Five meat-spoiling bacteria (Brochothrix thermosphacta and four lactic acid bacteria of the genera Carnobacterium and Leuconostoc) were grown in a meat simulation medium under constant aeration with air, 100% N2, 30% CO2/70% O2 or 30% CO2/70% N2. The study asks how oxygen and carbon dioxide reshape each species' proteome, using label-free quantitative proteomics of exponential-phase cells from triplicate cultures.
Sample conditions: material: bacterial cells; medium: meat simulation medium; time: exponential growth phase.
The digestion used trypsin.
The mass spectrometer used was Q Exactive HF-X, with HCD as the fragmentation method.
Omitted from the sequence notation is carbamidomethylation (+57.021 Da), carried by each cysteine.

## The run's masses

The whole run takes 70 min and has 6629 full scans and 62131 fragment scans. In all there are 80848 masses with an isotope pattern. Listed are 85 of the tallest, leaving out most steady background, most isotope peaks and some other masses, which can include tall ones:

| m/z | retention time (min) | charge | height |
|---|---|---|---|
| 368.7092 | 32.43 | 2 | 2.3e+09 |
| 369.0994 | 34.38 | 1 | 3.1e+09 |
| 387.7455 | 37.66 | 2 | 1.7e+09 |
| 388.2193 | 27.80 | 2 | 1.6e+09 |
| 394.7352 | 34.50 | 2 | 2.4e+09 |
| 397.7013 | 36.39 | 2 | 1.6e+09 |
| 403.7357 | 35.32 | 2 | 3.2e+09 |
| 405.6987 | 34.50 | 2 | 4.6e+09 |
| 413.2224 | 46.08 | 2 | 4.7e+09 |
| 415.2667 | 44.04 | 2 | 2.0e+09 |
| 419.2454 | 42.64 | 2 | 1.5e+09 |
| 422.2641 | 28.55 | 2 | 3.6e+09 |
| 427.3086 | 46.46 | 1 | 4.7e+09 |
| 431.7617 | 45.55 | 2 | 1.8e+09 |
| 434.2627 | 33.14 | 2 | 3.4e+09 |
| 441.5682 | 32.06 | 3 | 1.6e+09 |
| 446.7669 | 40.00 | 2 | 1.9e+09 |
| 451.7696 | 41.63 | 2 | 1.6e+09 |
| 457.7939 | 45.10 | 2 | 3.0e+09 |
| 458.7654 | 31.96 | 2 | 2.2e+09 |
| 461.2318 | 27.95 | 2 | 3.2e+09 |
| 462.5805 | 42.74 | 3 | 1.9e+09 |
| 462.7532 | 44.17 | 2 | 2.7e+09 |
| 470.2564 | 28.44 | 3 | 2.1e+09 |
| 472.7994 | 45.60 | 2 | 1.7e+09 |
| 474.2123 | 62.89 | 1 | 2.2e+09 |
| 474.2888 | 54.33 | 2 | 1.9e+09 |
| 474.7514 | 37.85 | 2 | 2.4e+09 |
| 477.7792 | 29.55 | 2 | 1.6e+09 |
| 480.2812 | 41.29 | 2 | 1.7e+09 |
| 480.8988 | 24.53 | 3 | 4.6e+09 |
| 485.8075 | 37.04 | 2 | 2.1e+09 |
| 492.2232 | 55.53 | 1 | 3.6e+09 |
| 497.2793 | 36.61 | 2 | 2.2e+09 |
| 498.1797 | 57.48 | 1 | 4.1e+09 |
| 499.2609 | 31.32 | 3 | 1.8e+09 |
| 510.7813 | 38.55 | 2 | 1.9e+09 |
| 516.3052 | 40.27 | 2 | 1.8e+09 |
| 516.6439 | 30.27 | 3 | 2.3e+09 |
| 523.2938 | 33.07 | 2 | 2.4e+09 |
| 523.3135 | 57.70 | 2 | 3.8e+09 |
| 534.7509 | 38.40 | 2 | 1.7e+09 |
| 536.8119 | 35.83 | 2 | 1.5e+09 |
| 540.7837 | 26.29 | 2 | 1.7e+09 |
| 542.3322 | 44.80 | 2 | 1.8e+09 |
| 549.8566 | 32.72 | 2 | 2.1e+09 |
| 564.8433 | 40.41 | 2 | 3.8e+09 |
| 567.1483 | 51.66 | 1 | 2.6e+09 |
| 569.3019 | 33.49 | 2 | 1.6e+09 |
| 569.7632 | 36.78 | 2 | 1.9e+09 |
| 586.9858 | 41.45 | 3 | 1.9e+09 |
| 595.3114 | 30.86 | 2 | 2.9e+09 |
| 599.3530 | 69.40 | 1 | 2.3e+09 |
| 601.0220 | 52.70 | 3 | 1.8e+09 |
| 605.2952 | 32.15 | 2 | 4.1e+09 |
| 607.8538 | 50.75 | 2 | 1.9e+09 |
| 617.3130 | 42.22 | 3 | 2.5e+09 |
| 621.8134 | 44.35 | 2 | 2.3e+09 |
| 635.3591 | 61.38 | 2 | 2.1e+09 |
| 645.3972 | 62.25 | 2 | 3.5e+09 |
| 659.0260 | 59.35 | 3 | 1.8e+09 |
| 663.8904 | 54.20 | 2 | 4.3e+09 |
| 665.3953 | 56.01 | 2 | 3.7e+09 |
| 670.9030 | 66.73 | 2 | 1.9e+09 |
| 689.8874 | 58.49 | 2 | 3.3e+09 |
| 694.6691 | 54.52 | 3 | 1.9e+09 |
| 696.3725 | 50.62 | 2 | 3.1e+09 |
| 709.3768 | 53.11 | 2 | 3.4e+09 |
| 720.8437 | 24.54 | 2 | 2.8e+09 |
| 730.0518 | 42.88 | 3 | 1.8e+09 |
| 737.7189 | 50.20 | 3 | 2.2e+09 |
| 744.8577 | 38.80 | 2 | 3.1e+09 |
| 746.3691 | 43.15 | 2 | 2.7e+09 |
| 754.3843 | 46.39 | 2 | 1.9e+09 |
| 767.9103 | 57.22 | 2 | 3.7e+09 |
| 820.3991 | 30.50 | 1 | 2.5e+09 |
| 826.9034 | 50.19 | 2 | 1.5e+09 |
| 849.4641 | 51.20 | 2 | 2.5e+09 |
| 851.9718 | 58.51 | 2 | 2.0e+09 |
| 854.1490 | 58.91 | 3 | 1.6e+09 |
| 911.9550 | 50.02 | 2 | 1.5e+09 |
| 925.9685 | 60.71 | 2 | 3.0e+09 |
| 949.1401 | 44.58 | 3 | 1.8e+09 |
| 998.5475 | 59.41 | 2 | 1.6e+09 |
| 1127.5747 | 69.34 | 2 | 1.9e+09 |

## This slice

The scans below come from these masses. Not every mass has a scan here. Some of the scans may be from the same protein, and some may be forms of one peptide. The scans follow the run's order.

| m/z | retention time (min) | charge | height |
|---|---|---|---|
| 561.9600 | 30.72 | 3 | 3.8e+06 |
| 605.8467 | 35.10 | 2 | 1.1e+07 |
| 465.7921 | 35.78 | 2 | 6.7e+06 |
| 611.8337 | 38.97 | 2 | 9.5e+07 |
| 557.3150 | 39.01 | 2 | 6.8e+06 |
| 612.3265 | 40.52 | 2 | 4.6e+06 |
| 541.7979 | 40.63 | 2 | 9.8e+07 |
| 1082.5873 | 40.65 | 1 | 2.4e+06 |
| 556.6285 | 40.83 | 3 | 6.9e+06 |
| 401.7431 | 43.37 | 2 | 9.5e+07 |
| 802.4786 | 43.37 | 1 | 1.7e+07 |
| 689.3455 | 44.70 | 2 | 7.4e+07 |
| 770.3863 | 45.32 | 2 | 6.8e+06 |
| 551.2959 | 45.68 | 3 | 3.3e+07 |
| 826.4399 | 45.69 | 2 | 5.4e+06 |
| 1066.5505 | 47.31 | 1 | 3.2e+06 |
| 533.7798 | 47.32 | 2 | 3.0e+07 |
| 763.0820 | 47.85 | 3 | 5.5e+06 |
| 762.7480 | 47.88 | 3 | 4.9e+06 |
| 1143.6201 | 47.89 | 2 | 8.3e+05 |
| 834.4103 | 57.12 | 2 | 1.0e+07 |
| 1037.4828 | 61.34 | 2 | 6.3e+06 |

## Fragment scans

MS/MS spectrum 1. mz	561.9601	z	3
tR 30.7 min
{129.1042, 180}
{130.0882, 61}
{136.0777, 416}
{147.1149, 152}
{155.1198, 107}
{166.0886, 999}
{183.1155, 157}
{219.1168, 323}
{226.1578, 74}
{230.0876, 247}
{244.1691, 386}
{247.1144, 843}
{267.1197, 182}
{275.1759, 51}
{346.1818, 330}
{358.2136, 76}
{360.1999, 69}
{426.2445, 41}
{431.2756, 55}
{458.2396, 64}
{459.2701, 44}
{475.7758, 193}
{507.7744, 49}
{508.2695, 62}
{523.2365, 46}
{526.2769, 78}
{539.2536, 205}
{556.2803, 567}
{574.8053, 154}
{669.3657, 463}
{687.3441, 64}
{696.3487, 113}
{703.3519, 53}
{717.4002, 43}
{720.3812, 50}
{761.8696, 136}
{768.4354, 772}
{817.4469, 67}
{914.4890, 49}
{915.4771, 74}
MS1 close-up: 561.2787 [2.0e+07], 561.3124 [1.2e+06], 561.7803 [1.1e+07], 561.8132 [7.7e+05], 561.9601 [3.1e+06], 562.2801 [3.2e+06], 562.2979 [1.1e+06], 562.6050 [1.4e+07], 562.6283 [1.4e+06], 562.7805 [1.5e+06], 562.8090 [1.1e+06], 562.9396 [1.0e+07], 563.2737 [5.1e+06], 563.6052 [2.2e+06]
Matches:
1. KTSQITSAM[+15.9949]QM[+15.9949]VAGAK, 90%
From: ATP synthase gamma chain (atpG, A0AAW9JUX2)
Marked peaks: 556.2803 is precursor-NH3^3; 147.1149 is y1; 696.3487 is b13-H2O^2; 817.4469 is b8; 130.0882 is y1-NH3; 703.3519 is y7-NH3; 275.1759 is y3; 720.3812 is y7

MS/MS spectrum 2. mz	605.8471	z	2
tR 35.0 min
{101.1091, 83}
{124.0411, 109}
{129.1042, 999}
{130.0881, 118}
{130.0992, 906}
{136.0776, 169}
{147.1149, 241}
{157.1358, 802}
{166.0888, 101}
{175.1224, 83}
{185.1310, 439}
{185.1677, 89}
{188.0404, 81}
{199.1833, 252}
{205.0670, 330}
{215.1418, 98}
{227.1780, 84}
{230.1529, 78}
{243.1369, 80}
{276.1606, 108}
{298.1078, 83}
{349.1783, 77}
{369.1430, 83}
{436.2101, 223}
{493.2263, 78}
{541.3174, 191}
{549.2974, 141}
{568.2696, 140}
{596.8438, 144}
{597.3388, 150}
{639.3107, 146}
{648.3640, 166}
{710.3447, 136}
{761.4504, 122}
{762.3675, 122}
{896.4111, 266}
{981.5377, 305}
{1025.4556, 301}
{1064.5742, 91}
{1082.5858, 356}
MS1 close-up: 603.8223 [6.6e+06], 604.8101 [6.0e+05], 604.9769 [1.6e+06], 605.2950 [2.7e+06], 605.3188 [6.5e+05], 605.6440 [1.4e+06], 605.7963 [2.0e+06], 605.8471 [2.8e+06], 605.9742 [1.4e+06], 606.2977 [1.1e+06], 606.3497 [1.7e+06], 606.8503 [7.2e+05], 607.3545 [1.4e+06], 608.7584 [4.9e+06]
Matches:
1. KTGYIVISSDK, 99%
From: ATP synthase gamma chain (atpG, A0AAW9JUX2)
Marked peaks: 129.1042 is y1-H2O; 1082.5858 is y10; 981.5377 is y9; 147.1149 is y1; 436.2101 is y4; 136.0776 is immonium Y; 648.3640 is y6; 596.8438 is precursor-H2O^2; 549.2974 is y5; 761.4504 is y7; 130.0881 is y1-NH3; 1064.5742 is b10; 101.1091 is a1; 230.1529 is b2; 349.1783 is y3
Likely co-fragmented peptide: ALEGEAAYEEK, 2+, precursor 605.29. Ions: 185.1310 is b2; 276.1606 is y2; 568.2696 is y4; 639.3107 is y5; 710.3447 is y6; 896.4111 is y8; 1025.4556 is y9

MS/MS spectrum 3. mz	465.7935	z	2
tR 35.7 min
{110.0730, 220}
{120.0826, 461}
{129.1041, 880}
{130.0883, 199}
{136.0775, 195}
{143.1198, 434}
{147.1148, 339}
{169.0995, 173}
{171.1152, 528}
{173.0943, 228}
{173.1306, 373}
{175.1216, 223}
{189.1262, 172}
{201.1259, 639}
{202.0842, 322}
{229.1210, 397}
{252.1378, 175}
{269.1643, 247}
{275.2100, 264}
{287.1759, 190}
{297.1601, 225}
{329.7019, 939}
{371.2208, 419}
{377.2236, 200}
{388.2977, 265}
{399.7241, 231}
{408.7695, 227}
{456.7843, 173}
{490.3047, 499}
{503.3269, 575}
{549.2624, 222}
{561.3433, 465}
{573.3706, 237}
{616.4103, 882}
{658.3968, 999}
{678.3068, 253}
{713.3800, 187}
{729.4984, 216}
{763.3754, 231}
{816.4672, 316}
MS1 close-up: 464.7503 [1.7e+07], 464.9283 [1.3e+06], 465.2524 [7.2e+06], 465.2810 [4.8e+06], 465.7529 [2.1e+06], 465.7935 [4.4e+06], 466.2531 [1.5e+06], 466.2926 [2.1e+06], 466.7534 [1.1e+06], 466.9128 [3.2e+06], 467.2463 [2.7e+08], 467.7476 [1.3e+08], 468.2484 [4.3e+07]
Matches:
1. GGSLIDIKK, 99%
From: ATP synthase gamma chain (atpG, A0AAW9JUX2)
Marked peaks: 616.4103 is y5; 129.1041 is y1-H2O; 503.3269 is y4; 147.1148 is y1; 202.0842 is b3; 388.2977 is y3; 275.2100 is y2; 408.7695 is y7^2; 297.1601 is b4-H2O; 729.4984 is y6; 130.0883 is y1-NH3; 456.7843 is precursor-H2O^2
Likely co-fragmented peptide: IGTPAITTR, 2+, precursor 465.28. Ions: 171.1152 is b2; 175.1216 is y1; 490.3047 is y4; 561.3433 is y5; 658.3968 is y6; 816.4672 is y8

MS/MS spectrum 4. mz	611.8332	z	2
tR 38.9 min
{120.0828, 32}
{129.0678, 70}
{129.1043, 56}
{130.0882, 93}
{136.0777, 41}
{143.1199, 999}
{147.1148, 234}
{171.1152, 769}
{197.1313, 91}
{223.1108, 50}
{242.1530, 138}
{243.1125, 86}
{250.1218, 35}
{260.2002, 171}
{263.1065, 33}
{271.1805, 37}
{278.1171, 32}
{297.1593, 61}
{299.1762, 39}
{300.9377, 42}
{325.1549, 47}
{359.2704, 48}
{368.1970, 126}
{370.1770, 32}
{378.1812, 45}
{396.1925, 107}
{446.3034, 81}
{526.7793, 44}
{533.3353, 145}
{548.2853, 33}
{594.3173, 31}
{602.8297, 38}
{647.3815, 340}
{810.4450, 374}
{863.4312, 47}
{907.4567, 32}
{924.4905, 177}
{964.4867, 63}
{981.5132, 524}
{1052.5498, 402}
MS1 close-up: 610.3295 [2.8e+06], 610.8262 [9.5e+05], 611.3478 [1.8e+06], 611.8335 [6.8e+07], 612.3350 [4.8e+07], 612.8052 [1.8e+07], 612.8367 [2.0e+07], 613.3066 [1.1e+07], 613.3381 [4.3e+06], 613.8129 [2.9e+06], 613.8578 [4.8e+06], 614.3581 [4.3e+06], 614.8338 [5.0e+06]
Matches:
1. GLAGNYNSSVIK, 99%
From: ATP synthase gamma chain (atpG, A0AAW9JUX2)
Marked peaks: 143.1199 is a2; 171.1152 is b2; 981.5132 is y9; 1052.5498 is y10; 810.4450 is y7; 647.3815 is y6; 147.1148 is y1; 924.4905 is y8; 260.2002 is y2; 533.3353 is y5; 242.1530 is b3; 396.1925 is b5-NH3; 130.0882 is y1-NH3; 243.1125 is internal AGN; 446.3034 is y4; 129.0678 is internal AG; 964.4867 is y9-NH3; 129.1043 is y1-H2O; 359.2704 is y3; 526.7793 is y10^2; 136.0777 is immonium Y; 299.1762 is b4; 602.8297 is precursor-H2O^2; 271.1805 is a4; 250.1218 is internal NY-CO; 907.4567 is y8-NH3; 278.1171 is internal NY

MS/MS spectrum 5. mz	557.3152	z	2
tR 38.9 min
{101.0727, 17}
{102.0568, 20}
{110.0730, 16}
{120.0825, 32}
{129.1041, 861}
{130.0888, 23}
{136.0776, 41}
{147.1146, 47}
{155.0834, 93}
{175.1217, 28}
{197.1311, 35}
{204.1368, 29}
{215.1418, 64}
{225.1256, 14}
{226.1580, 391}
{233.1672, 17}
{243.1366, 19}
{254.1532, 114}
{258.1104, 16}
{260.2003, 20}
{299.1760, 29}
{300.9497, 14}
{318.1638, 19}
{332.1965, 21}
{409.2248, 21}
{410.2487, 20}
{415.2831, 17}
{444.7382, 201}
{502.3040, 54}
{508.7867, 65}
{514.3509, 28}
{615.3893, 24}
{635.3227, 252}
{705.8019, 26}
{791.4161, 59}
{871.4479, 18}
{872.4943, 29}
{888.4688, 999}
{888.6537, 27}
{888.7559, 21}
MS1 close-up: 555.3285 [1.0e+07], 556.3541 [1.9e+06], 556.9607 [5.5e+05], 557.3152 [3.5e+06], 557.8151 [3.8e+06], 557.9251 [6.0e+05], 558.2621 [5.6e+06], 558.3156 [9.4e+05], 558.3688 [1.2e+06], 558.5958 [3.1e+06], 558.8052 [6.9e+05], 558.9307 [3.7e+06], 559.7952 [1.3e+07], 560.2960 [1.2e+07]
Matches: none found

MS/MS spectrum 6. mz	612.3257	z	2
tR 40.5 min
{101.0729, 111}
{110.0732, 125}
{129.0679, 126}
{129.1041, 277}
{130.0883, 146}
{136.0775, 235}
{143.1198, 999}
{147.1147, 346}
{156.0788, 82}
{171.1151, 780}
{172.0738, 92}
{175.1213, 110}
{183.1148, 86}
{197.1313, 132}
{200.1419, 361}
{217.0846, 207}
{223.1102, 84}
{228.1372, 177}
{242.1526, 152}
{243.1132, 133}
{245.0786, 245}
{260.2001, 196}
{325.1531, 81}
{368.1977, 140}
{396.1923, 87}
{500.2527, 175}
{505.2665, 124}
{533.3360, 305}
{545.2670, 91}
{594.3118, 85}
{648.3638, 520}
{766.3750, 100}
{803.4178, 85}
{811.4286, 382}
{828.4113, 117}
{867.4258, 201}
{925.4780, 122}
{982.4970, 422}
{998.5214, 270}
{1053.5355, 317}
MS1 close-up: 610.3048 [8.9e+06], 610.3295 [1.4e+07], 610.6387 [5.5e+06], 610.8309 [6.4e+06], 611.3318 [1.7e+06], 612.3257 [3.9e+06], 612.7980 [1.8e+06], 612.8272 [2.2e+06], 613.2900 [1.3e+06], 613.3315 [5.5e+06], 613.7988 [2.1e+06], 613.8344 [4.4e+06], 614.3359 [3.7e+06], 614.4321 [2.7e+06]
Against scan 4, this peptide measures about 0.98 Da heavier. Recurring here: that scan's b2, b3, y1, y2 and y5. Moved by the same mass: scan 4's y6 to 648.3638, y7 to 811.4286, y8 to 925.4780, y9 to 982.4970, y10 to 1053.5355.
Matches:
1. GLAGNYN[+0.9840]SSVIK, 99%
From: ATP synthase gamma chain (atpG, A0AAW9JUX2)
Marked peaks: 143.1198 is a2; 171.1151 is b2; 648.3638 is y6; 982.4970 is y9; 811.4286 is y7; 147.1147 is y1; 1053.5355 is y10; 533.3360 is y5; 129.1041 is y1-H2O; 136.0775 is immonium Y; 260.2001 is y2; 242.1526 is b3; 130.0883 is y1-NH3; 243.1132 is internal AGN; 129.0679 is internal AG; 925.4780 is y8; 101.0729 is internal AG-CO; 172.0738 is internal GN; 396.1923 is b5-NH3

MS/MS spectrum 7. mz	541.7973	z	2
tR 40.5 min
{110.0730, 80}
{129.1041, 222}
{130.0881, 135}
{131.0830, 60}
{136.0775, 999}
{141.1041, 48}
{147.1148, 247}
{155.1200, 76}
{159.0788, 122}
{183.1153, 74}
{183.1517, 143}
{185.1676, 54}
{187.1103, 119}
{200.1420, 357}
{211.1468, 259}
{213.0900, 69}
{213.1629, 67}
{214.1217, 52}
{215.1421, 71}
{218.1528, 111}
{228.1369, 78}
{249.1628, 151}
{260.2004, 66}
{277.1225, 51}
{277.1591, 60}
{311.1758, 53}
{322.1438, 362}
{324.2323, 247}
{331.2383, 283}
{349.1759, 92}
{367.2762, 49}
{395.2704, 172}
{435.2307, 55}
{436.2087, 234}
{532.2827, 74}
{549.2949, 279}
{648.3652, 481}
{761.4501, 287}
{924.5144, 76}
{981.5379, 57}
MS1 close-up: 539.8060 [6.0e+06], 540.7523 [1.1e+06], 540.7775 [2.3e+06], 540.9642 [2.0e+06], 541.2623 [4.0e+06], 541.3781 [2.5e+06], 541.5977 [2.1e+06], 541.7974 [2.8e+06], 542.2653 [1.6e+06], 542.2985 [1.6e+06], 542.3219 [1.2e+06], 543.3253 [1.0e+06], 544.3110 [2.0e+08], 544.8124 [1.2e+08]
Relative to scan 2, this peptide measures about 128.10 Da lighter. Shared peaks include that scan's y1, y3, y4, y5, y6, y7 and y9.
Matches:
1. TGYIVISSDK, 99%
From: ATP synthase gamma chain (atpG, A0AAW9JUX2)
Marked peaks: 136.0775 is immonium Y; 648.3652 is y6; 322.1438 is b3; 761.4501 is y7; 549.2949 is y5; 147.1148 is y1; 436.2087 is y4; 129.1041 is y1-H2O; 249.1628 is internal YI-CO; 130.0881 is y1-NH3; 159.0788 is b2; 349.1759 is y3; 924.5144 is y8; 213.1629 is internal IV; 277.1591 is internal YI; 131.0830 is a2; 981.5379 is y9; 435.2307 is b4; 185.1676 is internal IV-CO

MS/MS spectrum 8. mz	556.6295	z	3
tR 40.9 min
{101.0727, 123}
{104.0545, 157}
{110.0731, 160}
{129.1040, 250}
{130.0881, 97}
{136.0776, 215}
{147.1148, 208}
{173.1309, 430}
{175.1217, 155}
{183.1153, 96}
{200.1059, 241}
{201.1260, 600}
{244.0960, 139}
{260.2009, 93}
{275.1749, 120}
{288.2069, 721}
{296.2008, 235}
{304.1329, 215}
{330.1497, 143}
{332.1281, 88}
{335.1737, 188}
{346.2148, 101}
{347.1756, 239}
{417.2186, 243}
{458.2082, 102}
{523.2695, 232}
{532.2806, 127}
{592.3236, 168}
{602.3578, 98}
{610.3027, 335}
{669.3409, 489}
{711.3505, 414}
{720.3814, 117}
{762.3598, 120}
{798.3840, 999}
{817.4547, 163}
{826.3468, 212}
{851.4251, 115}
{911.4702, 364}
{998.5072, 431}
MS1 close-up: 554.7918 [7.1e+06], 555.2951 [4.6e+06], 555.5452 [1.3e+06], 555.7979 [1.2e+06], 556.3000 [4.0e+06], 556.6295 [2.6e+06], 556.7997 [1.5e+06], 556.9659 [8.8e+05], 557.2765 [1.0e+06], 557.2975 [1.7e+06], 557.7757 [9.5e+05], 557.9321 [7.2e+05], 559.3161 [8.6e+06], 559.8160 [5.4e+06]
Against scan 1, this peptide measures about 15.99 Da lighter. Recurring here: scan 1's b8, y1, y3 and y7.
Matches:
1. KTSQITSAMQM[+15.9949]VAGAK, 90%
From: ATP synthase gamma chain (atpG, A0AAW9JUX2)
Marked peaks: 201.1260 is y2-NH3; 711.3505 is y14-NH3^2; 129.1040 is y1-H2O; 200.1059 is internal AGA; 147.1148 is y1; 592.3236 is y6; 817.4547 is b8; 104.0545 is immonium M; 101.0727 is immonium Q; 275.1749 is y3; 720.3814 is y7; 851.4251 is y8; 346.2148 is y4; 130.0881 is y1-NH3

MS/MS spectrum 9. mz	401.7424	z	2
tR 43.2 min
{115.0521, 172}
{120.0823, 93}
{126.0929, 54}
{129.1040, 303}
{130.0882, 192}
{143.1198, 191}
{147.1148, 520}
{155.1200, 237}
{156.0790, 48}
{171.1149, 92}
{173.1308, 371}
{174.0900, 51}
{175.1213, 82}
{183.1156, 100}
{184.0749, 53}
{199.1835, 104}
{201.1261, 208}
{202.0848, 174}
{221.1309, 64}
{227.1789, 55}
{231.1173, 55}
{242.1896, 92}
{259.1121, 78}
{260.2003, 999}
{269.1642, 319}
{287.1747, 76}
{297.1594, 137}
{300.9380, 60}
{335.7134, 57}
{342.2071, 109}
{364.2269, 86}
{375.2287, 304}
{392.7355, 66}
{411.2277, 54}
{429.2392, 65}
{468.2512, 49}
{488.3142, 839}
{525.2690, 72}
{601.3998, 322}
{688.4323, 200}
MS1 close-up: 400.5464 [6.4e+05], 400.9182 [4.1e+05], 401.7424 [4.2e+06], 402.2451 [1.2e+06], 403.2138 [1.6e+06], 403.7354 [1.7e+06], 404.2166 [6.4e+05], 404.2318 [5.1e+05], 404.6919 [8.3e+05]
Relative to scan 3, this peptide measures about 128.10 Da lighter. The peaks in common include scan 3's b3 and y1. Shifted by that mass: scan 3's y3 to 260.2003 (y2 here), y4 to 375.2287 (y3 here), y5 to 488.3142 (y4 here), y6 to 601.3998 (y5 here).
Matches:
1. GGSLIDIK, 99%
From: ATP synthase gamma chain (atpG, A0AAW9JUX2)
Marked peaks: 260.2003 is y2; 488.3142 is y4; 147.1148 is y1; 173.1308 is internal SL-CO; 601.3998 is y5; 375.2287 is y3; 129.1040 is y1-H2O; 201.1261 is internal SL; 688.4323 is y6; 130.0882 is y1-NH3; 202.0848 is b3; 115.0521 is b2; 297.1594 is b4-H2O; 342.2071 is internal LID; 199.1835 is internal LI-CO; 183.1156 is internal SL-H2O; 242.1896 is y2-H2O; 364.2269 is y7-H2O^2; 525.2690 is b6-H2O; 392.7355 is precursor-H2O^2; 429.2392 is internal SLID; 335.7134 is y6-H2O^2; 227.1789 is internal LI; 184.0749 is b3-H2O; 174.0900 is a3

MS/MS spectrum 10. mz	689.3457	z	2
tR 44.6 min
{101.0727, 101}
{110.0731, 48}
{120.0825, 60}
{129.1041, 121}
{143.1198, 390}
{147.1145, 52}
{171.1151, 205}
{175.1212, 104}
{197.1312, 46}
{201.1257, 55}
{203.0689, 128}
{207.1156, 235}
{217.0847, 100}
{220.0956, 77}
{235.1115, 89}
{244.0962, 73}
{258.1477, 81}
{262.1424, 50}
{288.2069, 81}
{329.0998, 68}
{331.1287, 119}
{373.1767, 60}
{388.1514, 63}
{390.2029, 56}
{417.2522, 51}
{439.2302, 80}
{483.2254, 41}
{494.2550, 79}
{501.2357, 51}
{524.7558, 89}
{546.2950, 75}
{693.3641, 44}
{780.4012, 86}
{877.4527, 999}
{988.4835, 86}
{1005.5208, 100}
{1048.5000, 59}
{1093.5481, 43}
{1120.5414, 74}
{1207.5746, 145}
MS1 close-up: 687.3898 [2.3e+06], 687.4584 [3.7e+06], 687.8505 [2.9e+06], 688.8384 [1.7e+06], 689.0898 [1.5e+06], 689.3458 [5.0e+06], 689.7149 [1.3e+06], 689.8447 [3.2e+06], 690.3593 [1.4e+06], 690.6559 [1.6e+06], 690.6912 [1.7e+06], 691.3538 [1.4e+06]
Matches:
1. GISDQPSFEEIR, 99%
From: ATP synthase gamma chain (atpG, A0AAW9JUX2)
Marked peaks: 877.4527 is y7; 143.1198 is a2; 207.1156 is internal SF-CO; 171.1151 is b2; 1207.5746 is y10; 203.0689 is internal SD; 331.1287 is internal SDQ; 175.1212 is y1; 101.0727 is immonium Q; 1005.5208 is y8; 235.1115 is internal SF; 780.4012 is y6; 988.4835 is y8-NH3; 288.2069 is y2; 258.1477 is b3; 439.2302 is y7^2; 494.2550 is y8-H2O^2; 546.2950 is y4; 1120.5414 is y9; 244.0962 is internal DQ; 373.1767 is b4; 120.0825 is immonium F; 201.1257 is internal IS; 417.2522 is y3; 501.2357 is b5; 693.3641 is y5; 483.2254 is b5-H2O

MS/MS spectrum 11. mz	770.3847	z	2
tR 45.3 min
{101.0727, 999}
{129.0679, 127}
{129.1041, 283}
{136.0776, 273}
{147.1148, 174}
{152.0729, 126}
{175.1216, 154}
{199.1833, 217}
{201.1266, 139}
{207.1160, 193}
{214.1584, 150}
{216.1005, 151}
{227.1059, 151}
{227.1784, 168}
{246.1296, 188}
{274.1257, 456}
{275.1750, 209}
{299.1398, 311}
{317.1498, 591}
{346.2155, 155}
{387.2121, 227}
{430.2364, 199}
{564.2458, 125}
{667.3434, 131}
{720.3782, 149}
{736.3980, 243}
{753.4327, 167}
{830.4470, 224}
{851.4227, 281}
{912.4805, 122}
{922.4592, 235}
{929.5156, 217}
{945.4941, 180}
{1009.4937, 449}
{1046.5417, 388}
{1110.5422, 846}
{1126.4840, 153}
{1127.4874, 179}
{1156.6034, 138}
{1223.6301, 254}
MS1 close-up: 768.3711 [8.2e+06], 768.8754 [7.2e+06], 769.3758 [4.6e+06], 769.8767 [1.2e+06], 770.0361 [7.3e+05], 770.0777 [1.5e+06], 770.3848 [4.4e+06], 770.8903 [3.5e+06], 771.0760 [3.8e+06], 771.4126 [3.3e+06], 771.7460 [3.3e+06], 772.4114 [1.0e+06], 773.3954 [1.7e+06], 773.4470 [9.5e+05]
Against scan 8, this peptide measures about 128.11 Da lighter. The peaks in common include scan 8's y1, y3, y4, y7 and y8.
Matches:
1. TSQITSAMQM[+15.9949]VAGAK, 85%
2. something unlisted, 15%
From: ATP synthase gamma chain (atpG, A0AAW9JUX2)
Marked peaks: 101.0727 is immonium Q; 1110.5422 is y11; 317.1498 is b3; 1009.4937 is y10; 1046.5417 is y11-CH4SO; 299.1398 is b3-H2O; 129.1041 is y1-H2O; 851.4227 is y8; 1223.6301 is y12; 922.4592 is y9; 275.1750 is y3; 430.2364 is b4; 945.4941 is y10-CH4SO; 147.1148 is y1; 346.2155 is y4; 720.3782 is y7; 201.1266 is y2-NH3; 667.3434 is y13-H2O^2

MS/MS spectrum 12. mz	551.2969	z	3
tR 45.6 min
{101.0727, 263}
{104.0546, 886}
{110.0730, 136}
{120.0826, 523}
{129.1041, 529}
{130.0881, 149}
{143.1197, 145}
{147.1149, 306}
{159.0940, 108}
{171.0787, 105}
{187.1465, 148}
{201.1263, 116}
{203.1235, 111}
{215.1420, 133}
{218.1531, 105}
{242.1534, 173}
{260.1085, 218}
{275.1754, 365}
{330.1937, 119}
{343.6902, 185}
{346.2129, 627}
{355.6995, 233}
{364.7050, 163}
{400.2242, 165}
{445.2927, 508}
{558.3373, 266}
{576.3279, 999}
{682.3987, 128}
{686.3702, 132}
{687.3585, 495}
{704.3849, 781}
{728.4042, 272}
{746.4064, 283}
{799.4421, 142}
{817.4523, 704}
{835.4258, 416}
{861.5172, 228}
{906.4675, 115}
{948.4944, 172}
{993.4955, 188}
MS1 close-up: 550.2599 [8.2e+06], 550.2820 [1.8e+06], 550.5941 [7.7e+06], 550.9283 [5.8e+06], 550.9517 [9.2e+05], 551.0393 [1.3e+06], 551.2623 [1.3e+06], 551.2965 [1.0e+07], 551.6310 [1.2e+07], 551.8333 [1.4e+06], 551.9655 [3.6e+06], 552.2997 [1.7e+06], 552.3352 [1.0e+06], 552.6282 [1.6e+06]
Relative to scan 8, this peptide measures about 16.00 Da lighter. Recurring here: scan 8's b8, y1, y3 and y4. Shifted by that mass: scan 8's y6 to 576.3279, y7 to 704.3849, y8 to 835.4258.
Matches:
1. KTSQITSAMQMVAGAK, 99%
From: ATP synthase gamma chain (atpG, A0AAW9JUX2)
Marked peaks: 576.3279 is y6; 104.0546 is immonium M; 704.3849 is y7; 817.4523 is b8; 346.2129 is y4; 129.1041 is y1-H2O; 687.3585 is y7-NH3; 835.4258 is y8; 275.1754 is y3; 147.1149 is y1; 746.4064 is b7; 728.4042 is b7-H2O; 558.3373 is b5; 101.0727 is immonium Q; 260.1085 is internal MQ; 993.4955 is y10; 242.1534 is internal QI; 948.4944 is b9; 400.2242 is b8-H2O^2; 364.7050 is b7-H2O^2; 130.0881 is y1-NH3; 187.1465 is internal IT-CO; 799.4421 is b8-H2O; 215.1420 is internal IT; 330.1937 is b6^2; 201.1263 is y2-NH3; 906.4675 is y9; 159.0940 is b3^2; 218.1531 is y2

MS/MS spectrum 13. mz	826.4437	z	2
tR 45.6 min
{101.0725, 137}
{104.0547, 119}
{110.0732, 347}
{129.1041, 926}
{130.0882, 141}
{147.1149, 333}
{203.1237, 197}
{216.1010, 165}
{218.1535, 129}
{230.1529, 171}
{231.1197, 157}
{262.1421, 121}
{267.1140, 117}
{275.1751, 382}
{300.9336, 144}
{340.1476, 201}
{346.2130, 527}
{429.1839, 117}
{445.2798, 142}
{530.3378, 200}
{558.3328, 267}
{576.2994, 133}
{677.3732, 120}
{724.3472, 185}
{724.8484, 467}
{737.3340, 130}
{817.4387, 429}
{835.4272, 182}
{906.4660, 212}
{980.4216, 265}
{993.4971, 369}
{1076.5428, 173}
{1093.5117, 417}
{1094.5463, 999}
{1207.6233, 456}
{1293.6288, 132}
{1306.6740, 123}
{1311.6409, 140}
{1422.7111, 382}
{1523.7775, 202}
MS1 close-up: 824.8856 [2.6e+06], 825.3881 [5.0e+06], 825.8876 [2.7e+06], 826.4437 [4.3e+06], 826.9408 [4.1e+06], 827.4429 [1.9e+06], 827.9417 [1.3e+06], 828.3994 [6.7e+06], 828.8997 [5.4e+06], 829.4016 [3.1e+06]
Same neutral mass as scan 12, at another charge and at about the same time. The peaks in common include scan 12's b5, y1, y2, y3, y4, y8, y9 and y10.
Matches:
1. KTSQITSAMQMVAGAK, 99%
From: ATP synthase gamma chain (atpG, A0AAW9JUX2)
Marked peaks: 1094.5463 is y11; 129.1041 is y1-H2O; 346.2130 is y4; 1207.6233 is y12; 275.1751 is y3; 993.4971 is y10; 147.1149 is y1; 558.3328 is b5; 906.4660 is y9; 1523.7775 is y15; 530.3378 is a5; 203.1237 is internal MV-CO; 835.4272 is y8; 230.1529 is b2; 216.1010 is internal SQ; 231.1197 is internal MV; 445.2798 is y5; 130.0882 is y1-NH3; 101.0725 is immonium Q; 218.1535 is y2; 1306.6740 is b12; 104.0547 is immonium M

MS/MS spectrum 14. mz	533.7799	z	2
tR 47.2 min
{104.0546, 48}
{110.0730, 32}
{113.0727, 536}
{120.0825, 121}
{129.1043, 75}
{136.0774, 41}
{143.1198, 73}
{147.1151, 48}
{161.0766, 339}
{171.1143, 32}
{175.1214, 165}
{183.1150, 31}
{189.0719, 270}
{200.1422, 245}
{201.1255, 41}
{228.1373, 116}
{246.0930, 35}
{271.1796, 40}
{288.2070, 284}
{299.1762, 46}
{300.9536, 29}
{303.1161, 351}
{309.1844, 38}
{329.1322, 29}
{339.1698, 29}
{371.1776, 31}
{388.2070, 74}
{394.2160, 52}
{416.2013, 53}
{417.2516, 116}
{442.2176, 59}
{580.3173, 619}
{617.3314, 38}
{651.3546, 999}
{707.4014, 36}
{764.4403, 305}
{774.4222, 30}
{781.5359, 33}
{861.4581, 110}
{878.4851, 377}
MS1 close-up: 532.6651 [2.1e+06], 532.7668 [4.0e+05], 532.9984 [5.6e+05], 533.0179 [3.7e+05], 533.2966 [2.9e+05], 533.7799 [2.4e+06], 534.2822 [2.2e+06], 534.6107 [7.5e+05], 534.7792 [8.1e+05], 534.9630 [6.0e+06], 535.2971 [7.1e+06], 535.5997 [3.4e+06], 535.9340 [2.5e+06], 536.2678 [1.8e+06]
Matches:
1. GMNLAYELR, 99%
From: ATP synthase gamma chain (atpG, A0AAW9JUX2)
Marked peaks: 651.3546 is y5; 580.3173 is y4; 878.4851 is y7; 303.1161 is b3; 161.0766 is a2; 764.4403 is y6; 288.2070 is y2; 189.0719 is b2; 200.1422 is internal NL-CO; 175.1214 is y1; 228.1373 is internal NL; 417.2516 is y3; 861.4581 is y7-NH3; 388.2070 is a4; 416.2013 is b4; 104.0546 is immonium M; 299.1762 is internal NLA; 136.0774 is immonium Y; 271.1796 is y2-NH3; 246.0930 is internal MN

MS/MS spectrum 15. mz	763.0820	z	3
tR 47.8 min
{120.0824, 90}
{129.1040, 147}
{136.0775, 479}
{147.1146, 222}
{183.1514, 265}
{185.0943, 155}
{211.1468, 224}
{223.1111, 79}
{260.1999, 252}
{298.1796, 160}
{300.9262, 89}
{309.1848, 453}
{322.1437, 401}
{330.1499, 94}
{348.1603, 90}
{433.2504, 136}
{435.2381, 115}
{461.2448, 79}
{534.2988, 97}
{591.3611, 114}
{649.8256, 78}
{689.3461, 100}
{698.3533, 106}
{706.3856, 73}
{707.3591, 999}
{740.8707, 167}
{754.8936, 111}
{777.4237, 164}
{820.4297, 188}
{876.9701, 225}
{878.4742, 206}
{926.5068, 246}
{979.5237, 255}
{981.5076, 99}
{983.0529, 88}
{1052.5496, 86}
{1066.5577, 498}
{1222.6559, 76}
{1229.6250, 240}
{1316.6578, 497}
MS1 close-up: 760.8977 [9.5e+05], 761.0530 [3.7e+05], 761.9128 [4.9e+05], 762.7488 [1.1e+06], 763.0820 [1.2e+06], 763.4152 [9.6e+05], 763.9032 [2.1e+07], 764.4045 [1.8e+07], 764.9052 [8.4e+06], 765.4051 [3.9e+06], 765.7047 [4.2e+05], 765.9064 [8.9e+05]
Matches:
1. TGYIVISSDKGLAGNYNSSVIK picked at isotope +1, 90%
From: ATP synthase gamma chain (atpG, A0AAW9JUX2)
Marked peaks: 136.0775 is immonium Y; 322.1437 is b3; 260.1999 is y2; 926.5068 is y18^2; 876.9701 is y17^2; 147.1146 is y1; 820.4297 is b16^2; 129.1040 is y1-H2O; 433.2504 is internal GYIV; 981.5076 is y9; 534.2988 is b5; 983.0529 is y19^2; 1052.5496 is y10; 1222.6559 is y12

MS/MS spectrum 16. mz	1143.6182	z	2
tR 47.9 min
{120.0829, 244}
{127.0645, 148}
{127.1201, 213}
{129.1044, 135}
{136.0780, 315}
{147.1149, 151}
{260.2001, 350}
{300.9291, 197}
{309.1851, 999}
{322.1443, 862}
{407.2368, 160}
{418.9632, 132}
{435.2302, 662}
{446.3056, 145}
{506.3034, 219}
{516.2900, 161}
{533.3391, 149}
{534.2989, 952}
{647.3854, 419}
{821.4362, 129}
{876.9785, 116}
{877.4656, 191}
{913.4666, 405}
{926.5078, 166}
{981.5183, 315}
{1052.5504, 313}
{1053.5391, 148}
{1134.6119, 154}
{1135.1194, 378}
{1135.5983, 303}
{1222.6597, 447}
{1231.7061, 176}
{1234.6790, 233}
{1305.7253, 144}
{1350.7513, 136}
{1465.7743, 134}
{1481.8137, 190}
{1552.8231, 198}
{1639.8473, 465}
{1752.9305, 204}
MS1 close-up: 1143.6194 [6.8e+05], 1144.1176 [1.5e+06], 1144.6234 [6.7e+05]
Compared with scan 4, this peptide measures about 1063.57 Da heavier. Recurring here: scan 4's y1, y2, y4, y5, y9 and y10. Moved by the same mass: that scan's b2 to 1234.6790 (b12 here), b3 to 1305.7253 (b13 here).
Matches:
1. TGYIVISSDKGLAGNYNSSVIK, 99%
From: ATP synthase gamma chain (atpG, A0AAW9JUX2)
Marked peaks: 534.2989 is b5; 322.1443 is b3; 435.2302 is b4; 1639.8473 is b16; 1222.6597 is y12; 647.3854 is b6; 1135.1194 is precursor-NH3^2; 260.2001 is y2; 136.0780 is immonium Y; 981.5183 is y9; 1052.5504 is y10; 1234.6790 is b12; 506.3034 is a5; 1752.9305 is y17; 1552.8231 is y15; 877.4656 is b17^2; 926.5078 is y18^2; 516.2900 is b5-H2O; 407.2368 is a4; 1134.6119 is precursor-H2O^2; 147.1149 is y1; 533.3391 is y5; 446.3056 is y4; 1305.7253 is b13; 1350.7513 is y13; 129.1044 is y1-H2O; 1465.7743 is y14; 876.9785 is y17^2

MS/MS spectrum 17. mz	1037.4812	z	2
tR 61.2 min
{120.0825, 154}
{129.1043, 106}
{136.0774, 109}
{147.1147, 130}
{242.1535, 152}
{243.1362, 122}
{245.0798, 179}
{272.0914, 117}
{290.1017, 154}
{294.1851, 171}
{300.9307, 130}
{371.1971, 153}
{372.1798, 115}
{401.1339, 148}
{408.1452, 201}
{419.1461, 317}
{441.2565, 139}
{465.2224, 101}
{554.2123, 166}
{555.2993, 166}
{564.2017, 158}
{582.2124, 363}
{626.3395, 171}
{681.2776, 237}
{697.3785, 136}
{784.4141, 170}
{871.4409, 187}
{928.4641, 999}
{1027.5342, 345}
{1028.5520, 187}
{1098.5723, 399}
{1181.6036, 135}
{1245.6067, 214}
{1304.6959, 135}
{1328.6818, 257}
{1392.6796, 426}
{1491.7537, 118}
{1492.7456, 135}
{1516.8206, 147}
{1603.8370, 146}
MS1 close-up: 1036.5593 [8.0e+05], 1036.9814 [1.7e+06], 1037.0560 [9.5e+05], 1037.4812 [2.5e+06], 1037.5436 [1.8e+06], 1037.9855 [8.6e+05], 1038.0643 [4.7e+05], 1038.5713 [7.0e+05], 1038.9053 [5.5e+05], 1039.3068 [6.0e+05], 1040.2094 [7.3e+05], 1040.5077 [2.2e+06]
Matches:
1. SSDEYVFM[+15.9949]AVGSSAANFFK picked at isotope +1, 99%
From: ATP synthase gamma chain (atpG, A0AAW9JUX2)
Marked peaks: 928.4641 is y9; 1392.6796 is y13; 1098.5723 is y11; 582.2124 is b5; 1027.5342 is y10; 419.1461 is b4; 1328.6818 is y13-CH4SO; 681.2776 is b6; 1245.6067 is y12; 408.1452 is internal DEY; 871.4409 is y8; 245.0798 is internal DE; 626.3395 is y5; 294.1851 is y2; 784.4141 is y7; 555.2993 is y4; 554.2123 is a5; 564.2017 is b5-H2O; 290.1017 is b3; 120.0825 is immonium F; 401.1339 is b4-H2O; 441.2565 is y3; 697.3785 is y6; 1181.6036 is y12-CH4SO; 1492.7456 is y14 isotope; 147.1147 is y1; 1491.7537 is y14; 272.0914 is b3-H2O; 136.0774 is immonium Y; 129.1043 is y1-H2O; 465.2224 is internal VFM[+15.9949]A

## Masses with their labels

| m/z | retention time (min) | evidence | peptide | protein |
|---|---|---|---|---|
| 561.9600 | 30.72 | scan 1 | KTSQITSAM[+15.9949]QM[+15.9949]VAGAK | atpG |
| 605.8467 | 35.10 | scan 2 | KTGYIVISSDK | atpG |
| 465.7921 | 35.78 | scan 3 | GGSLIDIKK | atpG |
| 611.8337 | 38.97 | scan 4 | GLAGNYNSSVIK | atpG |
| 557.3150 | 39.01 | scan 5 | not assigned | - |
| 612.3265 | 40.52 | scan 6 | GLAGNYN[+0.9840]SSVIK | atpG |
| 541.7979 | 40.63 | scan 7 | TGYIVISSDK | atpG |
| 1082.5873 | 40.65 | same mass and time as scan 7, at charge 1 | TGYIVISSDK | atpG |
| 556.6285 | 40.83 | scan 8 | KTSQITSAMQM[+15.9949]VAGAK | atpG |
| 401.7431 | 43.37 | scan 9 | GGSLIDIK | atpG |
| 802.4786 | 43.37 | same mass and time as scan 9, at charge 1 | GGSLIDIK | atpG |
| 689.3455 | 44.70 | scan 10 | GISDQPSFEEIR | atpG |
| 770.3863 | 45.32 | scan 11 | TSQITSAMQM[+15.9949]VAGAK | atpG |
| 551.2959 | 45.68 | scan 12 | KTSQITSAMQMVAGAK | atpG |
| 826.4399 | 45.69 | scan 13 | KTSQITSAMQMVAGAK | atpG |
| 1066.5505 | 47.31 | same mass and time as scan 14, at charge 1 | GMNLAYELR | atpG |
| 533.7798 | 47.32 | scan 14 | GMNLAYELR | atpG |
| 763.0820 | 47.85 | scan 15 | TGYIVISSDKGLAGNYNSSVIK picked at isotope +1 | atpG |
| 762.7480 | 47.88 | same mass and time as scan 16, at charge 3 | TGYIVISSDKGLAGNYNSSVIK | atpG |
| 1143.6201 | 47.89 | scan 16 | TGYIVISSDKGLAGNYNSSVIK | atpG |
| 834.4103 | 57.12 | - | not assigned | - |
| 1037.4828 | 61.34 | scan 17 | SSDEYVFM[+15.9949]AVGSSAANFFK picked at isotope +1 | atpG |

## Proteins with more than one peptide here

- Scans 1, 2, 3, 4, 6, 7, 8, 9, 10, 11, 12, 13, 14, 15, 16 and 17: 11 peptides of ATP synthase gamma chain (atpG, A0AAW9JUX2). These scans cover residues 2-10, 17-32, 92-114, 126-144 and 147-167 of its 305 residues.